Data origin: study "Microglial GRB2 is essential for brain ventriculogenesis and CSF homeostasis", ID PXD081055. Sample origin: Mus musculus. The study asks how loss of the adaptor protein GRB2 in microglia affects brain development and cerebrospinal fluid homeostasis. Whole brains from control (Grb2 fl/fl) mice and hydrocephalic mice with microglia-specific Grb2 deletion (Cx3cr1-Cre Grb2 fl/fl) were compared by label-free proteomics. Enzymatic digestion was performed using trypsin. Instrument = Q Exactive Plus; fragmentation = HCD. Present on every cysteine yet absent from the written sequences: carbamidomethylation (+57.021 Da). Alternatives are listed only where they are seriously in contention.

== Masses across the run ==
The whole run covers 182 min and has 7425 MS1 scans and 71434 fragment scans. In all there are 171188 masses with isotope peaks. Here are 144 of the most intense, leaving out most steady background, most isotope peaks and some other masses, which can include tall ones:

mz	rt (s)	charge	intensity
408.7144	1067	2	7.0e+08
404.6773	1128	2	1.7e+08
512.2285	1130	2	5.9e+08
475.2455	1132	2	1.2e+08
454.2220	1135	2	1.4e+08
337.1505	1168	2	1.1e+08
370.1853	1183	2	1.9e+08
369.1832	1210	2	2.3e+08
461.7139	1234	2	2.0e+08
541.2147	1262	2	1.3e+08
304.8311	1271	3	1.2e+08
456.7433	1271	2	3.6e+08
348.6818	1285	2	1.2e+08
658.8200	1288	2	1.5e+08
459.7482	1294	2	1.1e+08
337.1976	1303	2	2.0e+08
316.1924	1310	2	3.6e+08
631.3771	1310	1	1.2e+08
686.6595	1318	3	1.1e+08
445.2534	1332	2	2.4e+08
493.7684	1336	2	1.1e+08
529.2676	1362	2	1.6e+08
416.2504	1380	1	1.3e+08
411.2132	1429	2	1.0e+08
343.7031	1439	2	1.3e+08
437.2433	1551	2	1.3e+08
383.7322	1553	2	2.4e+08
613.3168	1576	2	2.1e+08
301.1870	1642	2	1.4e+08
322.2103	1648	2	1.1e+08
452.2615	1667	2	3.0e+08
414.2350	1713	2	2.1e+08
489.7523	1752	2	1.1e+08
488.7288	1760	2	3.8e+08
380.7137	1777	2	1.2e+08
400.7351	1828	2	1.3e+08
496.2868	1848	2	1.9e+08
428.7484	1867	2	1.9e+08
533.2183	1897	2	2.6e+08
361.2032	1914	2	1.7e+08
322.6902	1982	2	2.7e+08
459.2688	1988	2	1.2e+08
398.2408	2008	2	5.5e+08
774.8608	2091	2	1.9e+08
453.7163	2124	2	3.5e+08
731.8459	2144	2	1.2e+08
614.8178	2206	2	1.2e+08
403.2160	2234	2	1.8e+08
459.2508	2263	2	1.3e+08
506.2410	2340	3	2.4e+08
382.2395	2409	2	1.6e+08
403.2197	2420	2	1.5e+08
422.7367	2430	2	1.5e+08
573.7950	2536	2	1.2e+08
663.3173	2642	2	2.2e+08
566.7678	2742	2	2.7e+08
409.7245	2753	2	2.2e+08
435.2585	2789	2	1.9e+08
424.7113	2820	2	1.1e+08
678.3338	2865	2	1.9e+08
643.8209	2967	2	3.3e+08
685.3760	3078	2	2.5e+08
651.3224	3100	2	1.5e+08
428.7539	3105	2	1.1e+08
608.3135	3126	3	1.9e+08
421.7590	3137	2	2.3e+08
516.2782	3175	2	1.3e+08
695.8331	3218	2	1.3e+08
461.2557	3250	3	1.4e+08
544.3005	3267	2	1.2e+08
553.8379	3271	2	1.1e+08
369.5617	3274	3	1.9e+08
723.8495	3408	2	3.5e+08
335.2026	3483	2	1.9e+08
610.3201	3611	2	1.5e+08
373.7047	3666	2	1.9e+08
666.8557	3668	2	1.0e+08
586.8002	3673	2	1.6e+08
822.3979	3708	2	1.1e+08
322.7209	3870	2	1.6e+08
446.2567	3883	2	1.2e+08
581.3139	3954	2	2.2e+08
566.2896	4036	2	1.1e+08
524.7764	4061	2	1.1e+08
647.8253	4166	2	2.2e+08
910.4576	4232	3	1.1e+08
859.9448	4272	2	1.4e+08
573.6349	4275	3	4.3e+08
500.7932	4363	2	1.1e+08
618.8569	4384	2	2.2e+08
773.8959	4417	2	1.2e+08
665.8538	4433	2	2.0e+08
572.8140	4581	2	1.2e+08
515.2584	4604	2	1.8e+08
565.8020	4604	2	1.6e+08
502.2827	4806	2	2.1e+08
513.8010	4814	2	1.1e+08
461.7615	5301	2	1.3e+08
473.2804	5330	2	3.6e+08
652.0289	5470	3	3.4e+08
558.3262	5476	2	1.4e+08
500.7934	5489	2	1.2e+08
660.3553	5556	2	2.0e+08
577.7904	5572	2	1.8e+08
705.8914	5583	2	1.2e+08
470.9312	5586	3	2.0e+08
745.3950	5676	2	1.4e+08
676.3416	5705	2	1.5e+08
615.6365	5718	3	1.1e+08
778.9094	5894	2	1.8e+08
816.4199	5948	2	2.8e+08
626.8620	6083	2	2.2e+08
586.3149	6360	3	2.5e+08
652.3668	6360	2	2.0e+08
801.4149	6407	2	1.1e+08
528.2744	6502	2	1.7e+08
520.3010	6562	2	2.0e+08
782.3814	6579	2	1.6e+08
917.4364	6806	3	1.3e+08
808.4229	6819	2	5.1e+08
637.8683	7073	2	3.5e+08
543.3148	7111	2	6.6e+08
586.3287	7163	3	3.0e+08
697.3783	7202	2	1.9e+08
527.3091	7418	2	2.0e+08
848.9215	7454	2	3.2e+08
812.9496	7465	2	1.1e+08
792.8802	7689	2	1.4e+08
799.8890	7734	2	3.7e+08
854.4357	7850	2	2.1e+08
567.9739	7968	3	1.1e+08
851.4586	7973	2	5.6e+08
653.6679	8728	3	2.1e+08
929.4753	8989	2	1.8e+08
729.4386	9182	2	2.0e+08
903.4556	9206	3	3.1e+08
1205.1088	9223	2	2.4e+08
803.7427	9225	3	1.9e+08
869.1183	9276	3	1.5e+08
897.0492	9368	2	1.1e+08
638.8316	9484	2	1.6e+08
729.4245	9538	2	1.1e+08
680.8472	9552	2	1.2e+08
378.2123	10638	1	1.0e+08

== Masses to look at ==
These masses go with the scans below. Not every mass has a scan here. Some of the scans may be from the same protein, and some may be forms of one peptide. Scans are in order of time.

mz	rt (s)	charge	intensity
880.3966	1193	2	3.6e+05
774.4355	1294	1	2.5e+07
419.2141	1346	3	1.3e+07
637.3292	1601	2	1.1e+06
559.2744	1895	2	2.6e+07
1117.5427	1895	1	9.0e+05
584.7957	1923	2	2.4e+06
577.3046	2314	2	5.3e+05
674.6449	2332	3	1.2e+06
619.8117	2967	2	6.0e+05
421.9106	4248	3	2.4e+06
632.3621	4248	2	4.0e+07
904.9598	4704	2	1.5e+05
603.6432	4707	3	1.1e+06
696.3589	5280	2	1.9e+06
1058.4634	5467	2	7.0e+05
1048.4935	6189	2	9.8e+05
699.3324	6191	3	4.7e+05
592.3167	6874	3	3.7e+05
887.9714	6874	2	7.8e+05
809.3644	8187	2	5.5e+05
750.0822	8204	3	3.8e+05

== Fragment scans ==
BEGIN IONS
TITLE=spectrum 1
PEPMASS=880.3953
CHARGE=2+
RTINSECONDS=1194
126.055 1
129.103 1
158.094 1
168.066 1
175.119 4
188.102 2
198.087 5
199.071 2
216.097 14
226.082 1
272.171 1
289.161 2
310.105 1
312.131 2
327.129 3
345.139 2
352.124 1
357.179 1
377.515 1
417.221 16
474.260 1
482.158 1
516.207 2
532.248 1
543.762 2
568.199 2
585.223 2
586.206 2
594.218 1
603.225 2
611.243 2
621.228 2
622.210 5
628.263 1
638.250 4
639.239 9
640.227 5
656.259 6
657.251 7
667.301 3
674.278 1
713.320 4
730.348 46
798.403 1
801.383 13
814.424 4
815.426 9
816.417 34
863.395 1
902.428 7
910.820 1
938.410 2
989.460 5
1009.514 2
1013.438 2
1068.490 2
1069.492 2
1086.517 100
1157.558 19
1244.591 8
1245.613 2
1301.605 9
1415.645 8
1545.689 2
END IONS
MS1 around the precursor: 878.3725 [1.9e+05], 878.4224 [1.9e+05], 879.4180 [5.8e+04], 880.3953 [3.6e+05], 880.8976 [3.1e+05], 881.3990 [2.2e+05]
Explained peaks: 158.094: y1-NH3, 175.119: y1, 188.102: a2, 198.087: b2-H2O, 199.071: b2-NH3, 216.097: b2, 289.161: y2, 327.129: b3-H2O, 345.139: b3, 357.179: internal APST, 417.221: y3, 516.207: b5, 532.248: y4, 543.762: y10++, 585.223: b6-H2O, 586.206: b6-NH3, 656.259: b7-H2O, 657.251: b7-NH3, 674.278: b7, 713.320: y6-NH3, 730.348: y6, 801.383: y7, 902.428: y8, 989.460: y9, 1068.490: y10-H2O, 1069.492: y10-NH3, 1086.517: y10, 1157.558: y11, 1244.591: y12, 1301.605: y13, 1415.645: y14
Putative peptide: NTENGSAPSTAPTDQNR (0.99)

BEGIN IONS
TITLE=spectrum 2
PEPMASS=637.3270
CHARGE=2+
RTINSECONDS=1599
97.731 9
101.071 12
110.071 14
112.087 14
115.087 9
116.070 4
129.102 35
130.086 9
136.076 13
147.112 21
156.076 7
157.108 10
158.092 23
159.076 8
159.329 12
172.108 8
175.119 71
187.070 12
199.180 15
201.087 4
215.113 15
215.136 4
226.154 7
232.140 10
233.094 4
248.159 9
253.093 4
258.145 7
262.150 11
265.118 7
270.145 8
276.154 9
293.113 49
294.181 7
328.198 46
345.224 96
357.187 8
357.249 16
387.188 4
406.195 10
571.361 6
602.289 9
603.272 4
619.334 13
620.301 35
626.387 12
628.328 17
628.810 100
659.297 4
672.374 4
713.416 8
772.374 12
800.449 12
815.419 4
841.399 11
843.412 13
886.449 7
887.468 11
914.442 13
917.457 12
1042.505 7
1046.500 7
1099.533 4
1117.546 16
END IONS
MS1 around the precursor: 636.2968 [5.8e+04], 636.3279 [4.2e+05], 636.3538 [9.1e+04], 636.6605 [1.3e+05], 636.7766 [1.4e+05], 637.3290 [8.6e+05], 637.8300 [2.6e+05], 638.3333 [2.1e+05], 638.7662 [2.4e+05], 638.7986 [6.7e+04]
Explained peaks: 101.071: immonium Q, 112.087: immonium R-NH3, 157.108: y1-H2O, 158.092: y1-NH3, 175.119: y1, 215.113: y2-NH3, 232.140: y2, 357.187: b3, 628.810: precursor-NH3++, 659.297: b6, 672.374: y7, 772.374: b7, 815.419: a8, 843.412: b8, 886.449: a9, 914.442: b9, 917.457: y9, 1042.505: b10, 1046.500: y10, 1099.533: b11, 1117.546: y11
Putative peptide: RAEMNGLAAQGR (0.99)

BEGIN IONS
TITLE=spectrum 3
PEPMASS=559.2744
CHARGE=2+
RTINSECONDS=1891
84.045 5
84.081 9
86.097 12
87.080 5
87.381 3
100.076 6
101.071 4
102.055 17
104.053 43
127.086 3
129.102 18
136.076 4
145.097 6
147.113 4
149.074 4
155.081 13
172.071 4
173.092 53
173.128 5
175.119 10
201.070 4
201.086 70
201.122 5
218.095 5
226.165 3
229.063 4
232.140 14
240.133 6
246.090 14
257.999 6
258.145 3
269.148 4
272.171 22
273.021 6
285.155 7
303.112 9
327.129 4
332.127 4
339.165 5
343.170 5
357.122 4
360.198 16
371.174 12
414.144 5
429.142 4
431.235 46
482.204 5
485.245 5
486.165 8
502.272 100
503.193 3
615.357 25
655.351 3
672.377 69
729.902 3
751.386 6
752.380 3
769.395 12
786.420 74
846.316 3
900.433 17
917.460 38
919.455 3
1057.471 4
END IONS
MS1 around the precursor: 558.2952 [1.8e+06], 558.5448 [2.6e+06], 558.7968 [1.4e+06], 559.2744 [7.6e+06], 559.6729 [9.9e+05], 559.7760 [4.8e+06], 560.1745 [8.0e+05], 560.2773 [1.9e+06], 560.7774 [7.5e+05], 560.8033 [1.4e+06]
Relative to scan 2, this peptide measures about 156.11 Da lighter. Shared peaks include scan 2's y1, y2, y7 and y9. Shifted by that mass: scan 2's b3 to 201.086 (b2 here), b6 to 503.193 (b5 here).
Explained peaks: 84.045: immonium E-H2O, 86.097: immonium L/I, 101.071: immonium Q, 102.055: immonium E, 104.053: immonium M, 172.071: internal NG, 173.092: a2, 175.119: y1, 201.086: b2, 218.095: internal MN-CO, 232.140: y2, 246.090: internal MN, 285.155: internal NGL, 303.112: internal MNG, 332.127: b3, 343.170: y3-NH3, 360.198: y3, 429.142: b4-NH3, 431.235: y4, 485.245: y5-NH3, 486.165: b5-NH3, 502.272: y5, 503.193: b5, 615.357: y6, 655.351: y7-NH3, 672.377: y7, 769.395: y8-NH3, 786.420: y8, 900.433: y9-NH3, 917.460: y9
Putative peptide: AEMNGLAAQGR (0.99)

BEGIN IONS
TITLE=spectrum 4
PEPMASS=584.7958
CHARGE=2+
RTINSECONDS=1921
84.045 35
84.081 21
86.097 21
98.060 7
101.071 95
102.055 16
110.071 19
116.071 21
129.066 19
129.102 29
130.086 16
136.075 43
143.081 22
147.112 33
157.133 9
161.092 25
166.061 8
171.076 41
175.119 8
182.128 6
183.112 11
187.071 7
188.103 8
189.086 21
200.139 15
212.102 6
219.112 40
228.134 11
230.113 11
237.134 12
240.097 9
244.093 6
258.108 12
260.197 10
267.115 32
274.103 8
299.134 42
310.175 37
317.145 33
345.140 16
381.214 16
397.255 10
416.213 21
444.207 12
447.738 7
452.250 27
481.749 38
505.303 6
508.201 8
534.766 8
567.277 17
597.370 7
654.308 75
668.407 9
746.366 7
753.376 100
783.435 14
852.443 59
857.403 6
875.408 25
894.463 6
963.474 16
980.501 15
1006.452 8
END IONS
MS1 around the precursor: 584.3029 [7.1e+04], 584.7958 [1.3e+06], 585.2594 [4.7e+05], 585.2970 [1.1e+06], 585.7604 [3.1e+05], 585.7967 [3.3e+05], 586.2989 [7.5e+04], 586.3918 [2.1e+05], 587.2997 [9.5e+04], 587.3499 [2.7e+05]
Explained peaks: 84.045: immonium Q-NH3, 84.081: immonium K-NH3, 101.071: immonium Q, 129.102: y1-H2O, 130.086: y1-NH3, 136.075: immonium Y, 143.081: internal AA, 147.112: y1, 161.092: a2, 171.076: b2-H2O, 187.071: internal DA, 189.086: b2, 200.139: internal QV-CO, 212.102: internal TQ-H2O, 228.134: internal QV, 230.113: internal TQ, 274.103: internal SDA, 299.134: b3-H2O, 310.175: y2, 317.145: b3, 345.140: internal SDAA, 381.214: y3, 416.213: b4, 452.250: y4, 481.749: y9-H2O++, 567.277: y5, 654.308: y6, 753.376: y7, 852.443: y8, 963.474: y9-NH3, 980.501: y9
Putative peptide: STQVVSDAAYK (0.99)
Another precursor seems to contribute: AGEQDASIHLK, 2+, precursor 584.80. Ions: 129.066: b2, 258.108: b3, 260.197: y2, 397.255: y3, 597.370: y5, 668.407: y6, 783.435: y7

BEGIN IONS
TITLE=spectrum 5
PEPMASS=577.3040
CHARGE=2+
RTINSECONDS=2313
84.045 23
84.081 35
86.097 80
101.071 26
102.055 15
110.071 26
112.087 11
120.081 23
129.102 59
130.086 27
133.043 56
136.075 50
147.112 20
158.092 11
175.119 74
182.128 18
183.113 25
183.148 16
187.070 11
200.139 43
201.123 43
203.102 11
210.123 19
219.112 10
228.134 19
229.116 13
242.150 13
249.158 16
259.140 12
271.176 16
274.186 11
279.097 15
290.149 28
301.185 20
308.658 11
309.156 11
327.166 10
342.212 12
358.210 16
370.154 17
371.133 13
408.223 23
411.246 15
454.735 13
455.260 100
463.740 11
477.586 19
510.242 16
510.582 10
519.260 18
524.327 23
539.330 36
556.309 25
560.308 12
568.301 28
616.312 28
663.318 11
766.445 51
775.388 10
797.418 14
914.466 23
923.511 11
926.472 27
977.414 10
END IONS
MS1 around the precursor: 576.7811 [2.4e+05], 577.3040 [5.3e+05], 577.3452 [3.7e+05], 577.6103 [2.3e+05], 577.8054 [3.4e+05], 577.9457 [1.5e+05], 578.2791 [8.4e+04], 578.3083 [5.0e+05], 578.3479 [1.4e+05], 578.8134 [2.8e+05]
Explained peaks: 84.045: immonium Q-NH3, 84.081: immonium K-NH3, 86.097: immonium L/I, 101.071: a1, 129.102: y1-H2O, 130.086: y1-NH3, 133.043: immonium C(cam), 147.112: y1, 200.139: a2, 210.123: b2-H2O, 228.134: b2, 301.185: y3, 309.156: internal PGPG, 358.210: y4, 370.154: b3-H2O, 371.133: b3-NH3, 454.735: y9-H2O++, 455.260: y5, 463.740: y9++, 556.309: y6, 568.301: precursor-H2O++, 766.445: y8, 926.472: y9
Putative peptide: QVCPLTPGPGK (0.99)

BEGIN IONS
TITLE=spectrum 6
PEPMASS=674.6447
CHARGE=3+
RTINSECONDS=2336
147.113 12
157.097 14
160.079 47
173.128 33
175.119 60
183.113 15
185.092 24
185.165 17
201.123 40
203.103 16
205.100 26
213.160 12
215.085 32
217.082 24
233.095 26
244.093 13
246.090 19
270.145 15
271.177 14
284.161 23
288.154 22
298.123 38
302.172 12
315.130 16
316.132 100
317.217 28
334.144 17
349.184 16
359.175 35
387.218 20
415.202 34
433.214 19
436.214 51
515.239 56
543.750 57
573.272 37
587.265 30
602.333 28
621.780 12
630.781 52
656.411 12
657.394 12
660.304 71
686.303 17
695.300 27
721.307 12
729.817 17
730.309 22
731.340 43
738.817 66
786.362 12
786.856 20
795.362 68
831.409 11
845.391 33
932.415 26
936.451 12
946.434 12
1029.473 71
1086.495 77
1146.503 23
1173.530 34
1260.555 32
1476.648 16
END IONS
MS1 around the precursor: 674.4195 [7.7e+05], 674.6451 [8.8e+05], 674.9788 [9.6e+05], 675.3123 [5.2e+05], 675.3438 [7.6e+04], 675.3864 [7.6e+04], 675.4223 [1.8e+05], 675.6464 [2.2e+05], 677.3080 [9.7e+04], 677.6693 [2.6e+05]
Explained peaks: 157.097: internal PS-CO, 173.128: internal TV-CO, 175.119: y1, 183.113: internal TV-H2O, 185.092: internal PS, 185.165: internal VL-CO, 201.123: internal TV, 203.103: internal TT, 205.100: a2, 213.160: internal VL, 215.085: b2-H2O, 217.082: internal SE, 233.095: b2, 284.161: internal TTV-H2O, 302.172: internal TTV, 316.132: b3-H2O, 334.144: b3, 349.184: y3, 415.202: b4-H2O, 433.214: b4, 436.214: y4, 515.239: y10++, 543.750: y11++, 573.272: y5, 587.265: y12++, 621.780: y13-H2O++, 630.781: y13++, 660.304: y6, 686.303: y14-H2O++, 695.300: y14++, 729.817: y15-H2O++, 730.309: y15-NH3++, 731.340: y7, 738.817: y15++, 786.362: y16-H2O++, 786.856: y16-NH3++, 795.362: y16++, 845.391: y8, 932.415: y9, 1029.473: y10, 1086.495: y11, 1173.530: y12, 1260.555: y13, 1476.648: y15
Putative peptide: MTTVLSESSGPSNASHSSSR (0.99)

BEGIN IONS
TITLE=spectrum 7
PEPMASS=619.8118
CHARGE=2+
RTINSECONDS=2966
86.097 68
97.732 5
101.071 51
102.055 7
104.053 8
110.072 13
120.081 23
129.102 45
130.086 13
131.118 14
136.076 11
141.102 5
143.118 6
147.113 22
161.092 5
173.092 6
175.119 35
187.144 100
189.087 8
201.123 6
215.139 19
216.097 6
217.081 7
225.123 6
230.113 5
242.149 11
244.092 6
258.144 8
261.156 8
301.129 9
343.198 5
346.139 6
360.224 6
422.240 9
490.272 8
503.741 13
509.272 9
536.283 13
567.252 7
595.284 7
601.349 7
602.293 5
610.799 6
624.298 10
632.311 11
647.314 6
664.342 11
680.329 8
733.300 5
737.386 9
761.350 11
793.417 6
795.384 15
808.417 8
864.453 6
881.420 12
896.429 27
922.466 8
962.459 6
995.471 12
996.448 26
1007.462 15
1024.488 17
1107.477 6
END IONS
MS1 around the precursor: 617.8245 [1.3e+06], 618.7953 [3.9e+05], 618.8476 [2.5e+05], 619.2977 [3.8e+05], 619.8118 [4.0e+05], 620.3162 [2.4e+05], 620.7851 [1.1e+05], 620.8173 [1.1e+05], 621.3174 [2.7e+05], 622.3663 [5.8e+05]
Explained peaks: 86.097: immonium L/I, 101.071: immonium Q, 104.053: immonium M, 120.081: immonium F, 129.102: y1-H2O, 130.086: y1-NH3, 147.113: y1, 187.144: a2, 215.139: b2, 230.113: internal QT, 242.149: internal LQ, 258.144: y2-NH3, 343.198: b3, 422.240: y3, 503.741: y8-H2O++, 536.283: y4, 647.314: y5-NH3, 664.342: y5, 795.384: y6, 896.429: y7, 1007.462: y8-NH3, 1024.488: y8
Putative peptide: TLQTMQNFQK (0.99)

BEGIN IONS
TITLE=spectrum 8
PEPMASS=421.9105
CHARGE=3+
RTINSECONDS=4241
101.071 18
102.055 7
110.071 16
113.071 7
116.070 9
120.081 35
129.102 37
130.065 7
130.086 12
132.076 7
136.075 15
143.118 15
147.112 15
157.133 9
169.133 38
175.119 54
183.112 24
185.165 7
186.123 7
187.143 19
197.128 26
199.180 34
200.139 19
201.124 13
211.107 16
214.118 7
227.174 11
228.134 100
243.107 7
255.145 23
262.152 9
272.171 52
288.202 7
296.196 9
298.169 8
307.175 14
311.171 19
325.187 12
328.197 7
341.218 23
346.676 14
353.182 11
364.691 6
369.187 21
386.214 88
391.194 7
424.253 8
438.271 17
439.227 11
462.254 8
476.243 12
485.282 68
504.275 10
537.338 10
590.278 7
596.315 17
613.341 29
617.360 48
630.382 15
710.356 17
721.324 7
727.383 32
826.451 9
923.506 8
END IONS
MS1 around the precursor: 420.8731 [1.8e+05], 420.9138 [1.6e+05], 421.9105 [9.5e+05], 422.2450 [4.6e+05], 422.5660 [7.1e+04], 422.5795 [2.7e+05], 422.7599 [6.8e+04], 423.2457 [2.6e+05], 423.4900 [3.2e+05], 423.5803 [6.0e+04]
Explained peaks: 101.071: immonium Q, 169.133: internal PV-CO, 175.119: y1, 186.123: internal VN-CO, 197.128: internal PV, 200.139: a2, 211.107: b2-NH3, 214.118: internal VN, 228.134: b2, 243.107: internal NQ, 255.145: y2-NH3, 272.171: y2, 307.175: y5++, 311.171: internal PVN, 325.187: internal NIP, 341.218: b3, 369.187: y3-NH3, 386.214: y3, 424.253: internal NIPV, 438.271: b4, 439.227: internal PVNQ, 462.254: y8++, 485.282: y4, 537.338: b5, 596.315: y5-NH3, 613.341: y5, 710.356: y6-NH3, 727.383: y6, 826.451: y7, 923.506: y8
Putative peptide: LNIPVNQVNPR (0.99)

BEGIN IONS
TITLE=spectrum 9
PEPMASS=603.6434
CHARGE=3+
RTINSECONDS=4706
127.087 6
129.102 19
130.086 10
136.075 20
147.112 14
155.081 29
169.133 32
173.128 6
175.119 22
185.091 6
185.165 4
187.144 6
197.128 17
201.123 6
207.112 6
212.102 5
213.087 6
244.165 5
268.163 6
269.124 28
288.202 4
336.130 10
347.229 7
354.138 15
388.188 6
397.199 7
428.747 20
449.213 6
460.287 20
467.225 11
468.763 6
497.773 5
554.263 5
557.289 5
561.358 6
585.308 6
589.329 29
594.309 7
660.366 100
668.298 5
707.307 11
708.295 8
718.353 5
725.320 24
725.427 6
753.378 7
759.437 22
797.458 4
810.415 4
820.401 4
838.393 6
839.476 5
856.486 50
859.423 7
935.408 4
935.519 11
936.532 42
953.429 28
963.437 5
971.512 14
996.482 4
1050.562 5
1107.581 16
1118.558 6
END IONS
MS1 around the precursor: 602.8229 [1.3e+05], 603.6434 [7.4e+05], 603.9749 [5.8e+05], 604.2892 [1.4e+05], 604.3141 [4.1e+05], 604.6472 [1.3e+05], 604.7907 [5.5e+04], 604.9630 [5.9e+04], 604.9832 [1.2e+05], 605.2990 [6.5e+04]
Explained peaks: 169.133: internal PV-CO, 173.128: internal LS-CO, 175.119: y1, 185.091: internal DP-CO, 197.128: internal PV, 201.123: internal LS, 213.087: internal DP, 268.163: internal PVA, 288.202: y2, 336.130: b3-H2O, 354.138: b3, 428.747: y8++, 449.213: b4-H2O, 460.287: y4, 467.225: b4, 589.329: y5, 660.366: y6, 668.298: b6, 707.307: b7-H2O, 708.295: b7-NH3, 725.320: b7, 759.437: y7, 856.486: y8, 953.429: b9, 971.512: y9
Putative peptide: ESHLSNGLDPVAETAIR (0.99)

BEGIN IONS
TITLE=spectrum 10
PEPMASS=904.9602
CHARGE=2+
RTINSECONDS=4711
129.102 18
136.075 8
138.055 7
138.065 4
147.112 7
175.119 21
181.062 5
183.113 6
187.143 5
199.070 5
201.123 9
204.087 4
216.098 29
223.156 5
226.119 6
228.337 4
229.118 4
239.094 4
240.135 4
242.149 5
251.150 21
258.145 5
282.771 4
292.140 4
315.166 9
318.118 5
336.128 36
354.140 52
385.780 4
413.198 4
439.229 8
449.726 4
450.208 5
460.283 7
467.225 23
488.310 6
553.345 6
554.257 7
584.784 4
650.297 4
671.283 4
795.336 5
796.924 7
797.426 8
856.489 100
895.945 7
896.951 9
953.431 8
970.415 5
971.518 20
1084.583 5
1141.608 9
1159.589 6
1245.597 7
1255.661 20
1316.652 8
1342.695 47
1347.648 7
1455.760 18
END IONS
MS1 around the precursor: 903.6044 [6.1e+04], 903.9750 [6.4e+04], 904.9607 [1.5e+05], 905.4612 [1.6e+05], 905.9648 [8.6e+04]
The same neutral mass as scan 9, in a different charge state and at about the same time. Shared peaks include scan 9's b3, b4, b9, y1, y4, y8 and y9.
Explained peaks: 175.119: y1, 183.113: internal LS-H2O, 199.070: b2-H2O, 201.123: internal LS, 223.156: internal HL-CO, 229.118: internal LD, 251.150: internal HL, 315.166: internal LSN, 336.128: b3-H2O, 354.140: b3, 439.229: a4, 460.283: y4, 467.225: b4, 554.257: b5, 796.924: y15++, 797.426: y15++ 13C, 856.489: y8, 895.945: precursor-H2O++, 953.431: b9, 971.518: y9, 1141.608: y11, 1255.661: y12, 1342.695: y13
Putative peptide: ESHLSNGLDPVAETAIR (0.99)

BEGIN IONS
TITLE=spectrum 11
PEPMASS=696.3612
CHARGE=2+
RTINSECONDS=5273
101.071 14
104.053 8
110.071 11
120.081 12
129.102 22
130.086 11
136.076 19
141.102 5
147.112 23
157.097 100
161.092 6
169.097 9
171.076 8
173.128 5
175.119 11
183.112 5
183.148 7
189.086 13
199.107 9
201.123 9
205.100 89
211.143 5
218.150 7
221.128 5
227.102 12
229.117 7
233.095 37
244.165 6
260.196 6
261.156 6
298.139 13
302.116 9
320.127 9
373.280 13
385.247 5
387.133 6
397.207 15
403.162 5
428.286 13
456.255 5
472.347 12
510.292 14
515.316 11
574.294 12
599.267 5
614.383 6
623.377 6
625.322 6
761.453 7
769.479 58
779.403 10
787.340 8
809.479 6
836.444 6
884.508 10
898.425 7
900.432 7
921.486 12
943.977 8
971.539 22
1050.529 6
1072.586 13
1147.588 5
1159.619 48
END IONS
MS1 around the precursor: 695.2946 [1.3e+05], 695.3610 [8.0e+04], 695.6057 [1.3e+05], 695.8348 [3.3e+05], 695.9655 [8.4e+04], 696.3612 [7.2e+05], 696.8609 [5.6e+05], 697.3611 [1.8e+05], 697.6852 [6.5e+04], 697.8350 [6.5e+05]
Explained peaks: 104.053: immonium M, 129.102: y1-H2O, 130.086: y1-NH3, 141.102: internal PA-CO, 147.112: y1, 161.092: internal ST-CO, 169.097: internal PA, 171.076: internal ST-H2O, 189.086: internal ST, 201.123: internal EV-CO, 205.100: a2, 229.117: internal EV, 233.095: b2, 260.196: y2, 298.139: internal PAE, 302.116: b3-H2O, 320.127: b3, 373.280: y3, 385.247: y7++, 397.207: internal PAEV, 403.162: b4-H2O, 472.347: y4, 510.292: internal PAEVL, 623.377: internal PAEVLI, 769.479: y7, 884.508: y8, 971.539: y9, 1072.586: y10, 1159.619: y11
Putative peptide: TMSTSDPAEVLIK (0.99)

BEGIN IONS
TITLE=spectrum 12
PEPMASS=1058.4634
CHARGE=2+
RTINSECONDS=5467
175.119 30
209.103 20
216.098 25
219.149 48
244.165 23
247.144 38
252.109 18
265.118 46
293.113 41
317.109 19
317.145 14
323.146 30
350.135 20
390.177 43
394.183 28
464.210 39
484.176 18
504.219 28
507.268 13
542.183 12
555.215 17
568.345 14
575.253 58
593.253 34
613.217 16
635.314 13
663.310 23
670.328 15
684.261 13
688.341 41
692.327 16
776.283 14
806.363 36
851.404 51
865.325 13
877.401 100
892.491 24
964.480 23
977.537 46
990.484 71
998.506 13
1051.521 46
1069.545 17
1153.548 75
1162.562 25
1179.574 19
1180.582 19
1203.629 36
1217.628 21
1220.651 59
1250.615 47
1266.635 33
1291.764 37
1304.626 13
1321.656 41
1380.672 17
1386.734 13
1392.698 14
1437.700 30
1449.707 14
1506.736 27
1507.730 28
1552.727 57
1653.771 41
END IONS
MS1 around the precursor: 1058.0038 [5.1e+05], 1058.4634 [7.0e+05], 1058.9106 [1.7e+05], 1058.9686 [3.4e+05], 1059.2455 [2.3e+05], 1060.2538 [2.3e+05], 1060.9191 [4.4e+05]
Explained peaks: 265.118: a2, 293.113: b2, 317.109: internal GSGD, 323.146: internal ANH, 350.135: b3, 390.177: y3, 394.183: internal ANHA, 504.219: y4, 575.253: y5, 688.341: y6, 776.283: b9-H2O, 851.404: y7, 865.325: b10, 964.480: y8, 1051.521: y9, 1162.562: y10-NH3, 1179.574: y10, 1180.582: y10 13C, 1250.615: y11, 1304.626: y12-NH3, 1321.656: y12, 1392.698: y13, 1449.707: y14, 1506.736: y15, 1507.730: y15 13C
Putative peptide: YEGSGDGGAAAQSLYIANHAY at M+1 (0.90)

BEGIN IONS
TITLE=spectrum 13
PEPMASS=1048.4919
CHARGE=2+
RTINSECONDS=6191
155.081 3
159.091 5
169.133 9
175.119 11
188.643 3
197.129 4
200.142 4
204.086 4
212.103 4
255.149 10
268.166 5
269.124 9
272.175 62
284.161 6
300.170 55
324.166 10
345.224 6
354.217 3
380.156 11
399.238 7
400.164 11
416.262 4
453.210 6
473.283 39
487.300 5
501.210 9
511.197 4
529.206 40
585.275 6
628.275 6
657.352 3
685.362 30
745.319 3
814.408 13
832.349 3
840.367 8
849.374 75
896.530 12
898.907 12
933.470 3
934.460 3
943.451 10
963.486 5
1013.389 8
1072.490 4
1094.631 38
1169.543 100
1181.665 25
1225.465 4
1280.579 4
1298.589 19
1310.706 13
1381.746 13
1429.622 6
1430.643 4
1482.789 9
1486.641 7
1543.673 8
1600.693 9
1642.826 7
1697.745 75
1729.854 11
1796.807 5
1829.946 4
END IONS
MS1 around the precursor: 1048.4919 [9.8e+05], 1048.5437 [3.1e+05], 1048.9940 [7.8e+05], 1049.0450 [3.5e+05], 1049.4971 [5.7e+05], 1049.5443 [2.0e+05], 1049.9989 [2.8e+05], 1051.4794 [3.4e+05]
Explained peaks: 155.081: internal PG, 159.091: immonium W, 169.133: internal VP-CO, 175.119: y1, 197.129: internal VP, 212.103: internal PGG, 269.124: internal PGGG, 272.175: a2, 300.170: b2, 345.224: y3, 399.238: b3, 400.164: internal PGGGM, 416.262: y4, 473.283: y5, 529.206: internal PGGGME, 585.275: y11++, 685.362: y7, 814.408: y8, 840.367: y17-H2O++, 849.374: y17++, 898.907: y18++, 943.451: y9, 1072.490: y10, 1169.543: y11, 1280.579: y12-H2O, 1298.589: y12, 1429.622: y13, 1486.641: y14, 1543.673: y15, 1600.693: y16, 1697.745: y17, 1796.807: y18
Putative peptide: WIVPGGGMEPEEEPDGAAVR (0.99)

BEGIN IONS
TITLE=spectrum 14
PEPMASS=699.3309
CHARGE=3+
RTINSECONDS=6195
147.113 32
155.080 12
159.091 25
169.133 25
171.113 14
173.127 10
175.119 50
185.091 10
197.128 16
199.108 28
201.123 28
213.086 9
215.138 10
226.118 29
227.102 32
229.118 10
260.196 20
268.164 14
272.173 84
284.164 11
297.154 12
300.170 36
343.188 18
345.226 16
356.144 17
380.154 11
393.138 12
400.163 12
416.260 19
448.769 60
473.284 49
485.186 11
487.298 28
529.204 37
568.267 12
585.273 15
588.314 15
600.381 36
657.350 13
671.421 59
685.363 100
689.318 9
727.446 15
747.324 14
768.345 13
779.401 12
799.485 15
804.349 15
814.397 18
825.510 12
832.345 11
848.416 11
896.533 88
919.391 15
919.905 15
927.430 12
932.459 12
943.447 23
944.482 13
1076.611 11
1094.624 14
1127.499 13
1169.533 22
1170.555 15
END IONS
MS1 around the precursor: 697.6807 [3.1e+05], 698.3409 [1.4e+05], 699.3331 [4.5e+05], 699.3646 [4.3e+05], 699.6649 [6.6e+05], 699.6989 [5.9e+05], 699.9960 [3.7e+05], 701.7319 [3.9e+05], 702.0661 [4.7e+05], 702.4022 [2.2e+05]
Same neutral mass as scan 13, in a different charge state and at about the same time. Recurring here: that scan's y3, y4, y5, y7, y8, y9, y11 and y11++.
Explained peaks: 159.091: immonium W, 175.119: y1, 272.173: a2, 300.170: b2, 343.188: y7++, 345.226: y3, 356.144: internal EPE, 400.163: internal PGGGM, 416.260: y4, 473.284: y5, 485.186: internal EPEE, 529.204: internal PGGGME, 585.273: y11++, 588.314: y6, 685.363: y7, 814.397: y8, 927.430: b9, 943.447: y9, 1169.533: y11
Putative peptide: WIVPGGGMEPEEEPDGAAVR (0.99)

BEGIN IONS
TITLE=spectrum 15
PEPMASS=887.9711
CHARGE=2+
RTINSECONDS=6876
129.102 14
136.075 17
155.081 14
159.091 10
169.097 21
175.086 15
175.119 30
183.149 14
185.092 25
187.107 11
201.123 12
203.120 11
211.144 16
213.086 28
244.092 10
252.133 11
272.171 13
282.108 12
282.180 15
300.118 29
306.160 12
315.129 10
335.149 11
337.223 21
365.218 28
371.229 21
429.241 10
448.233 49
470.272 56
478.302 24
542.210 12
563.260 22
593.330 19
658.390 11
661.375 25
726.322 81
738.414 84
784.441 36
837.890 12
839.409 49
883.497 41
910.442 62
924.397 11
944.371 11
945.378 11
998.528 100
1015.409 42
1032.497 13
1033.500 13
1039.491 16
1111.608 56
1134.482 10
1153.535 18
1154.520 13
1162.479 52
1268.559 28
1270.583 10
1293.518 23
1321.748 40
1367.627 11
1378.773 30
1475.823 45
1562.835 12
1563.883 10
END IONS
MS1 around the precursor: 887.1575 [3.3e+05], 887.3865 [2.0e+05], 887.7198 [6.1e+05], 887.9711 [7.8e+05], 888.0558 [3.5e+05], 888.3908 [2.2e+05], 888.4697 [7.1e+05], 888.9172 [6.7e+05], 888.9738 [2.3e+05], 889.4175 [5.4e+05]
Explained peaks: 155.081: internal PG, 169.097: internal VS-H2O, 175.119: y1, 183.149: internal PL-CO, 185.092: a2, 187.107: internal VS, 211.144: internal PL, 213.086: b2, 252.133: internal PGP, 272.171: y2, 282.108: b3-H2O, 300.118: b3, 365.218: internal PGPL, 470.272: y4, 478.302: internal PGPLI, 593.330: internal PGPLID, 661.375: y12++, 738.414: y14++, 883.497: y8, 998.528: y9, 1111.608: y10, 1321.748: y12, 1378.773: y13, 1475.823: y14, 1562.835: y15
Putative peptide: DPSPGPLIDVSNIPTPR (0.99)

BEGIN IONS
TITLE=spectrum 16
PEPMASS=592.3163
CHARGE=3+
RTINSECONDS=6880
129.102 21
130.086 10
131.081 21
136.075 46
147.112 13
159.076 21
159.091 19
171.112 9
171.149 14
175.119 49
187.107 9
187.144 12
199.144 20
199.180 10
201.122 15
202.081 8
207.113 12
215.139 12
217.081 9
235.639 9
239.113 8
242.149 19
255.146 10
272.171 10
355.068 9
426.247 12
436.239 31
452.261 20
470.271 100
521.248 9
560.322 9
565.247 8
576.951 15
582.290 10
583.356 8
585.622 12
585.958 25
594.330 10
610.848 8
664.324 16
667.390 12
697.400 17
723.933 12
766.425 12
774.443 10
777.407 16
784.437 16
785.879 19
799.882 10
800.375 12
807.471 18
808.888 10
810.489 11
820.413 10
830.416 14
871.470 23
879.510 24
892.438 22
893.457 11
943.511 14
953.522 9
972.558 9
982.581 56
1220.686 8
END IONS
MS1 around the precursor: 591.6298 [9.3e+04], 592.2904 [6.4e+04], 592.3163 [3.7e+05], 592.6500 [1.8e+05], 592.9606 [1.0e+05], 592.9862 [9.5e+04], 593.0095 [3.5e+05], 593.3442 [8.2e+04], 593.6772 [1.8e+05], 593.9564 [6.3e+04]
The same neutral mass as scan 15, in a different charge state and at about the same time. Recurring here: scan 15's y1, y2 and y4.
Explained peaks: 175.119: y1, 235.639: y4++, 255.146: y2-NH3, 272.171: y2, 452.261: y4-H2O, 470.271: y4, 583.356: y5, 664.324: b7, 697.400: y6, 766.425: y7-H2O, 777.407: b8, 784.437: y7, 892.438: b9
Putative peptide: DPSPGPLIDVSNIPTPR (0.99)

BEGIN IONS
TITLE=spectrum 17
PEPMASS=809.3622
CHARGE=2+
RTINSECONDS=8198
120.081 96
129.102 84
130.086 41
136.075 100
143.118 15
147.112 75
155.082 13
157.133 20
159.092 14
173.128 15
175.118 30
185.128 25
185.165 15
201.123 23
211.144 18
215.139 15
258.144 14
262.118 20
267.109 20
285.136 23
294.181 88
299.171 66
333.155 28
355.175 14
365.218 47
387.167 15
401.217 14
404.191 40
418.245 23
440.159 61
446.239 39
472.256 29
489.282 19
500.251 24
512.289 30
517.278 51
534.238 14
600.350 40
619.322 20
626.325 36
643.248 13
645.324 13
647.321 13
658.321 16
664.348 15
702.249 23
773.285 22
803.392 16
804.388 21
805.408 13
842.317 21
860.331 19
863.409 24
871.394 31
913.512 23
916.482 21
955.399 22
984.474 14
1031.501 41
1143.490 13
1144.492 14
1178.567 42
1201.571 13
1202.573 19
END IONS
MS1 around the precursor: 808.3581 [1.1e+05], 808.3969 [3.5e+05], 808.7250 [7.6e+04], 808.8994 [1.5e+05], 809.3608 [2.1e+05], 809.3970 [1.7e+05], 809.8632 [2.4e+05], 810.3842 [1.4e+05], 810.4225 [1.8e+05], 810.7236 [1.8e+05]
Explained peaks: 120.081: immonium F, 129.102: y1-H2O, 130.086: y1-NH3, 136.075: immonium Y, 147.112: y1, 294.181: y2, 440.159: b3, 645.324: y5, 658.321: y11++, 702.249: b5, 773.285: b6, 842.317: b7-H2O, 860.331: b7, 916.482: y8, 955.399: b8-H2O, 1031.501: y9, 1143.490: b10-H2O, 1144.492: b10-H2O 13C, 1178.567: y10
Putative peptide: [Acetyl]-MEHFDASLSTYFK (0.90)

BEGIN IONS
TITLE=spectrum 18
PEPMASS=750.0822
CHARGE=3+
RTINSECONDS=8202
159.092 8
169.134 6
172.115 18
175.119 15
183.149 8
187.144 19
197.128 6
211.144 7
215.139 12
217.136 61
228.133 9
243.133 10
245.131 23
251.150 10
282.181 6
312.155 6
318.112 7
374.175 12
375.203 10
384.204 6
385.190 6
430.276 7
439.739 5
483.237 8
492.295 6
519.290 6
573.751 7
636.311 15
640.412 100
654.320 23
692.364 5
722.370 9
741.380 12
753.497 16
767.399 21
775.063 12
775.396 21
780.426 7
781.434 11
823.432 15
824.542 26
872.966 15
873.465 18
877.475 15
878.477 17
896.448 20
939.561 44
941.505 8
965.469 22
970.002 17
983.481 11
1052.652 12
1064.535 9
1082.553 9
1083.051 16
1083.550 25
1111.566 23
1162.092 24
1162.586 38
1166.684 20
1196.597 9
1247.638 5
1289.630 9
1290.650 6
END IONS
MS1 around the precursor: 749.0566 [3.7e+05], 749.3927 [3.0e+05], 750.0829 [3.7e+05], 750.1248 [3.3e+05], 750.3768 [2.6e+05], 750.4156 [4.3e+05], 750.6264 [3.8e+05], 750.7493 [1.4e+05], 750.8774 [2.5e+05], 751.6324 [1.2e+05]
Explained peaks: 175.119: y1, 183.149: internal IP-CO, 187.144: internal TI-CO, 197.128: internal TI-H2O, 211.144: internal IP, 215.139: internal TI, 228.133: internal NL, 243.133: internal IE, 251.150: b2, 282.181: internal AIP, 375.203: b8-H2O++, 384.204: b8++, 430.276: y4, 483.237: b10-H2O++, 636.311: b7-H2O, 640.412: y6, 654.320: b7, 753.497: y7, 767.399: b8, 824.542: y8, 896.448: b9, 939.561: y9, 965.469: b10-H2O, 983.481: b10, 1052.652: y10, 1064.535: b11-H2O, 1082.553: b11, 1166.684: y11, 1196.597: b12
Putative peptide: HLSSAGTIESVNLDAIPLAIAR (0.99)

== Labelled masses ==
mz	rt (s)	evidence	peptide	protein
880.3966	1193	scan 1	NTENGSAPSTAPTDQNR	Rnf126
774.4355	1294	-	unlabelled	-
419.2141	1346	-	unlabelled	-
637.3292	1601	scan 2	RAEMNGLAAQGR	Aldoc
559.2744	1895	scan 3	AEMNGLAAQGR	Aldoc
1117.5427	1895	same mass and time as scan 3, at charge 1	AEMNGLAAQGR	Aldoc
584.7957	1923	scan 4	STQVVSDAAYK	Nebl
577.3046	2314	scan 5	QVCPLTPGPGK	C2cd2l
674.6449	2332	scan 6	MTTVLSESSGPSNASHSSSR	C2cd2l
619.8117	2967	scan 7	TLQTMQNFQK	Chmp2b
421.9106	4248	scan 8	LNIPVNQVNPR	Atp1a1
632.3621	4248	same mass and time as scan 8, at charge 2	LNIPVNQVNPR	Atp1a1
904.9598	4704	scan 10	ESHLSNGLDPVAETAIR	C2cd2l
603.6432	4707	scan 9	ESHLSNGLDPVAETAIR	C2cd2l
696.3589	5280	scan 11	TMSTSDPAEVLIK	Mtdh
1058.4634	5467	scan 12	YEGSGDGGAAAQSLYIANHAY at M+1	Aldoc
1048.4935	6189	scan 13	WIVPGGGMEPEEEPDGAAVR	Nudt10
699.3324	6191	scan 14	WIVPGGGMEPEEEPDGAAVR	Nudt10
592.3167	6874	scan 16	DPSPGPLIDVSNIPTPR	Exoc4
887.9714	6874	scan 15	DPSPGPLIDVSNIPTPR	Exoc4
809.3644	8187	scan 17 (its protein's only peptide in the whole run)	[Acetyl]-MEHFDASLSTYFK	Elovl5 (rests on one peptide)
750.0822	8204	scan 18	HLSSAGTIESVNLDAIPLAIAR	Cracd

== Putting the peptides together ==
- Scans 2, 3 and 12: 3 peptides of Fructose-bisphosphate aldolase C (Aldoc, P05063). These scans cover residues 331-363 of its 363 residues.
- Scans 5, 6, 9 and 10: 3 peptides of Phospholipid transfer protein C2CD2L (C2cd2l, Q80X80). These scans cover residues 383-393 and 478-514 of its 706 residues.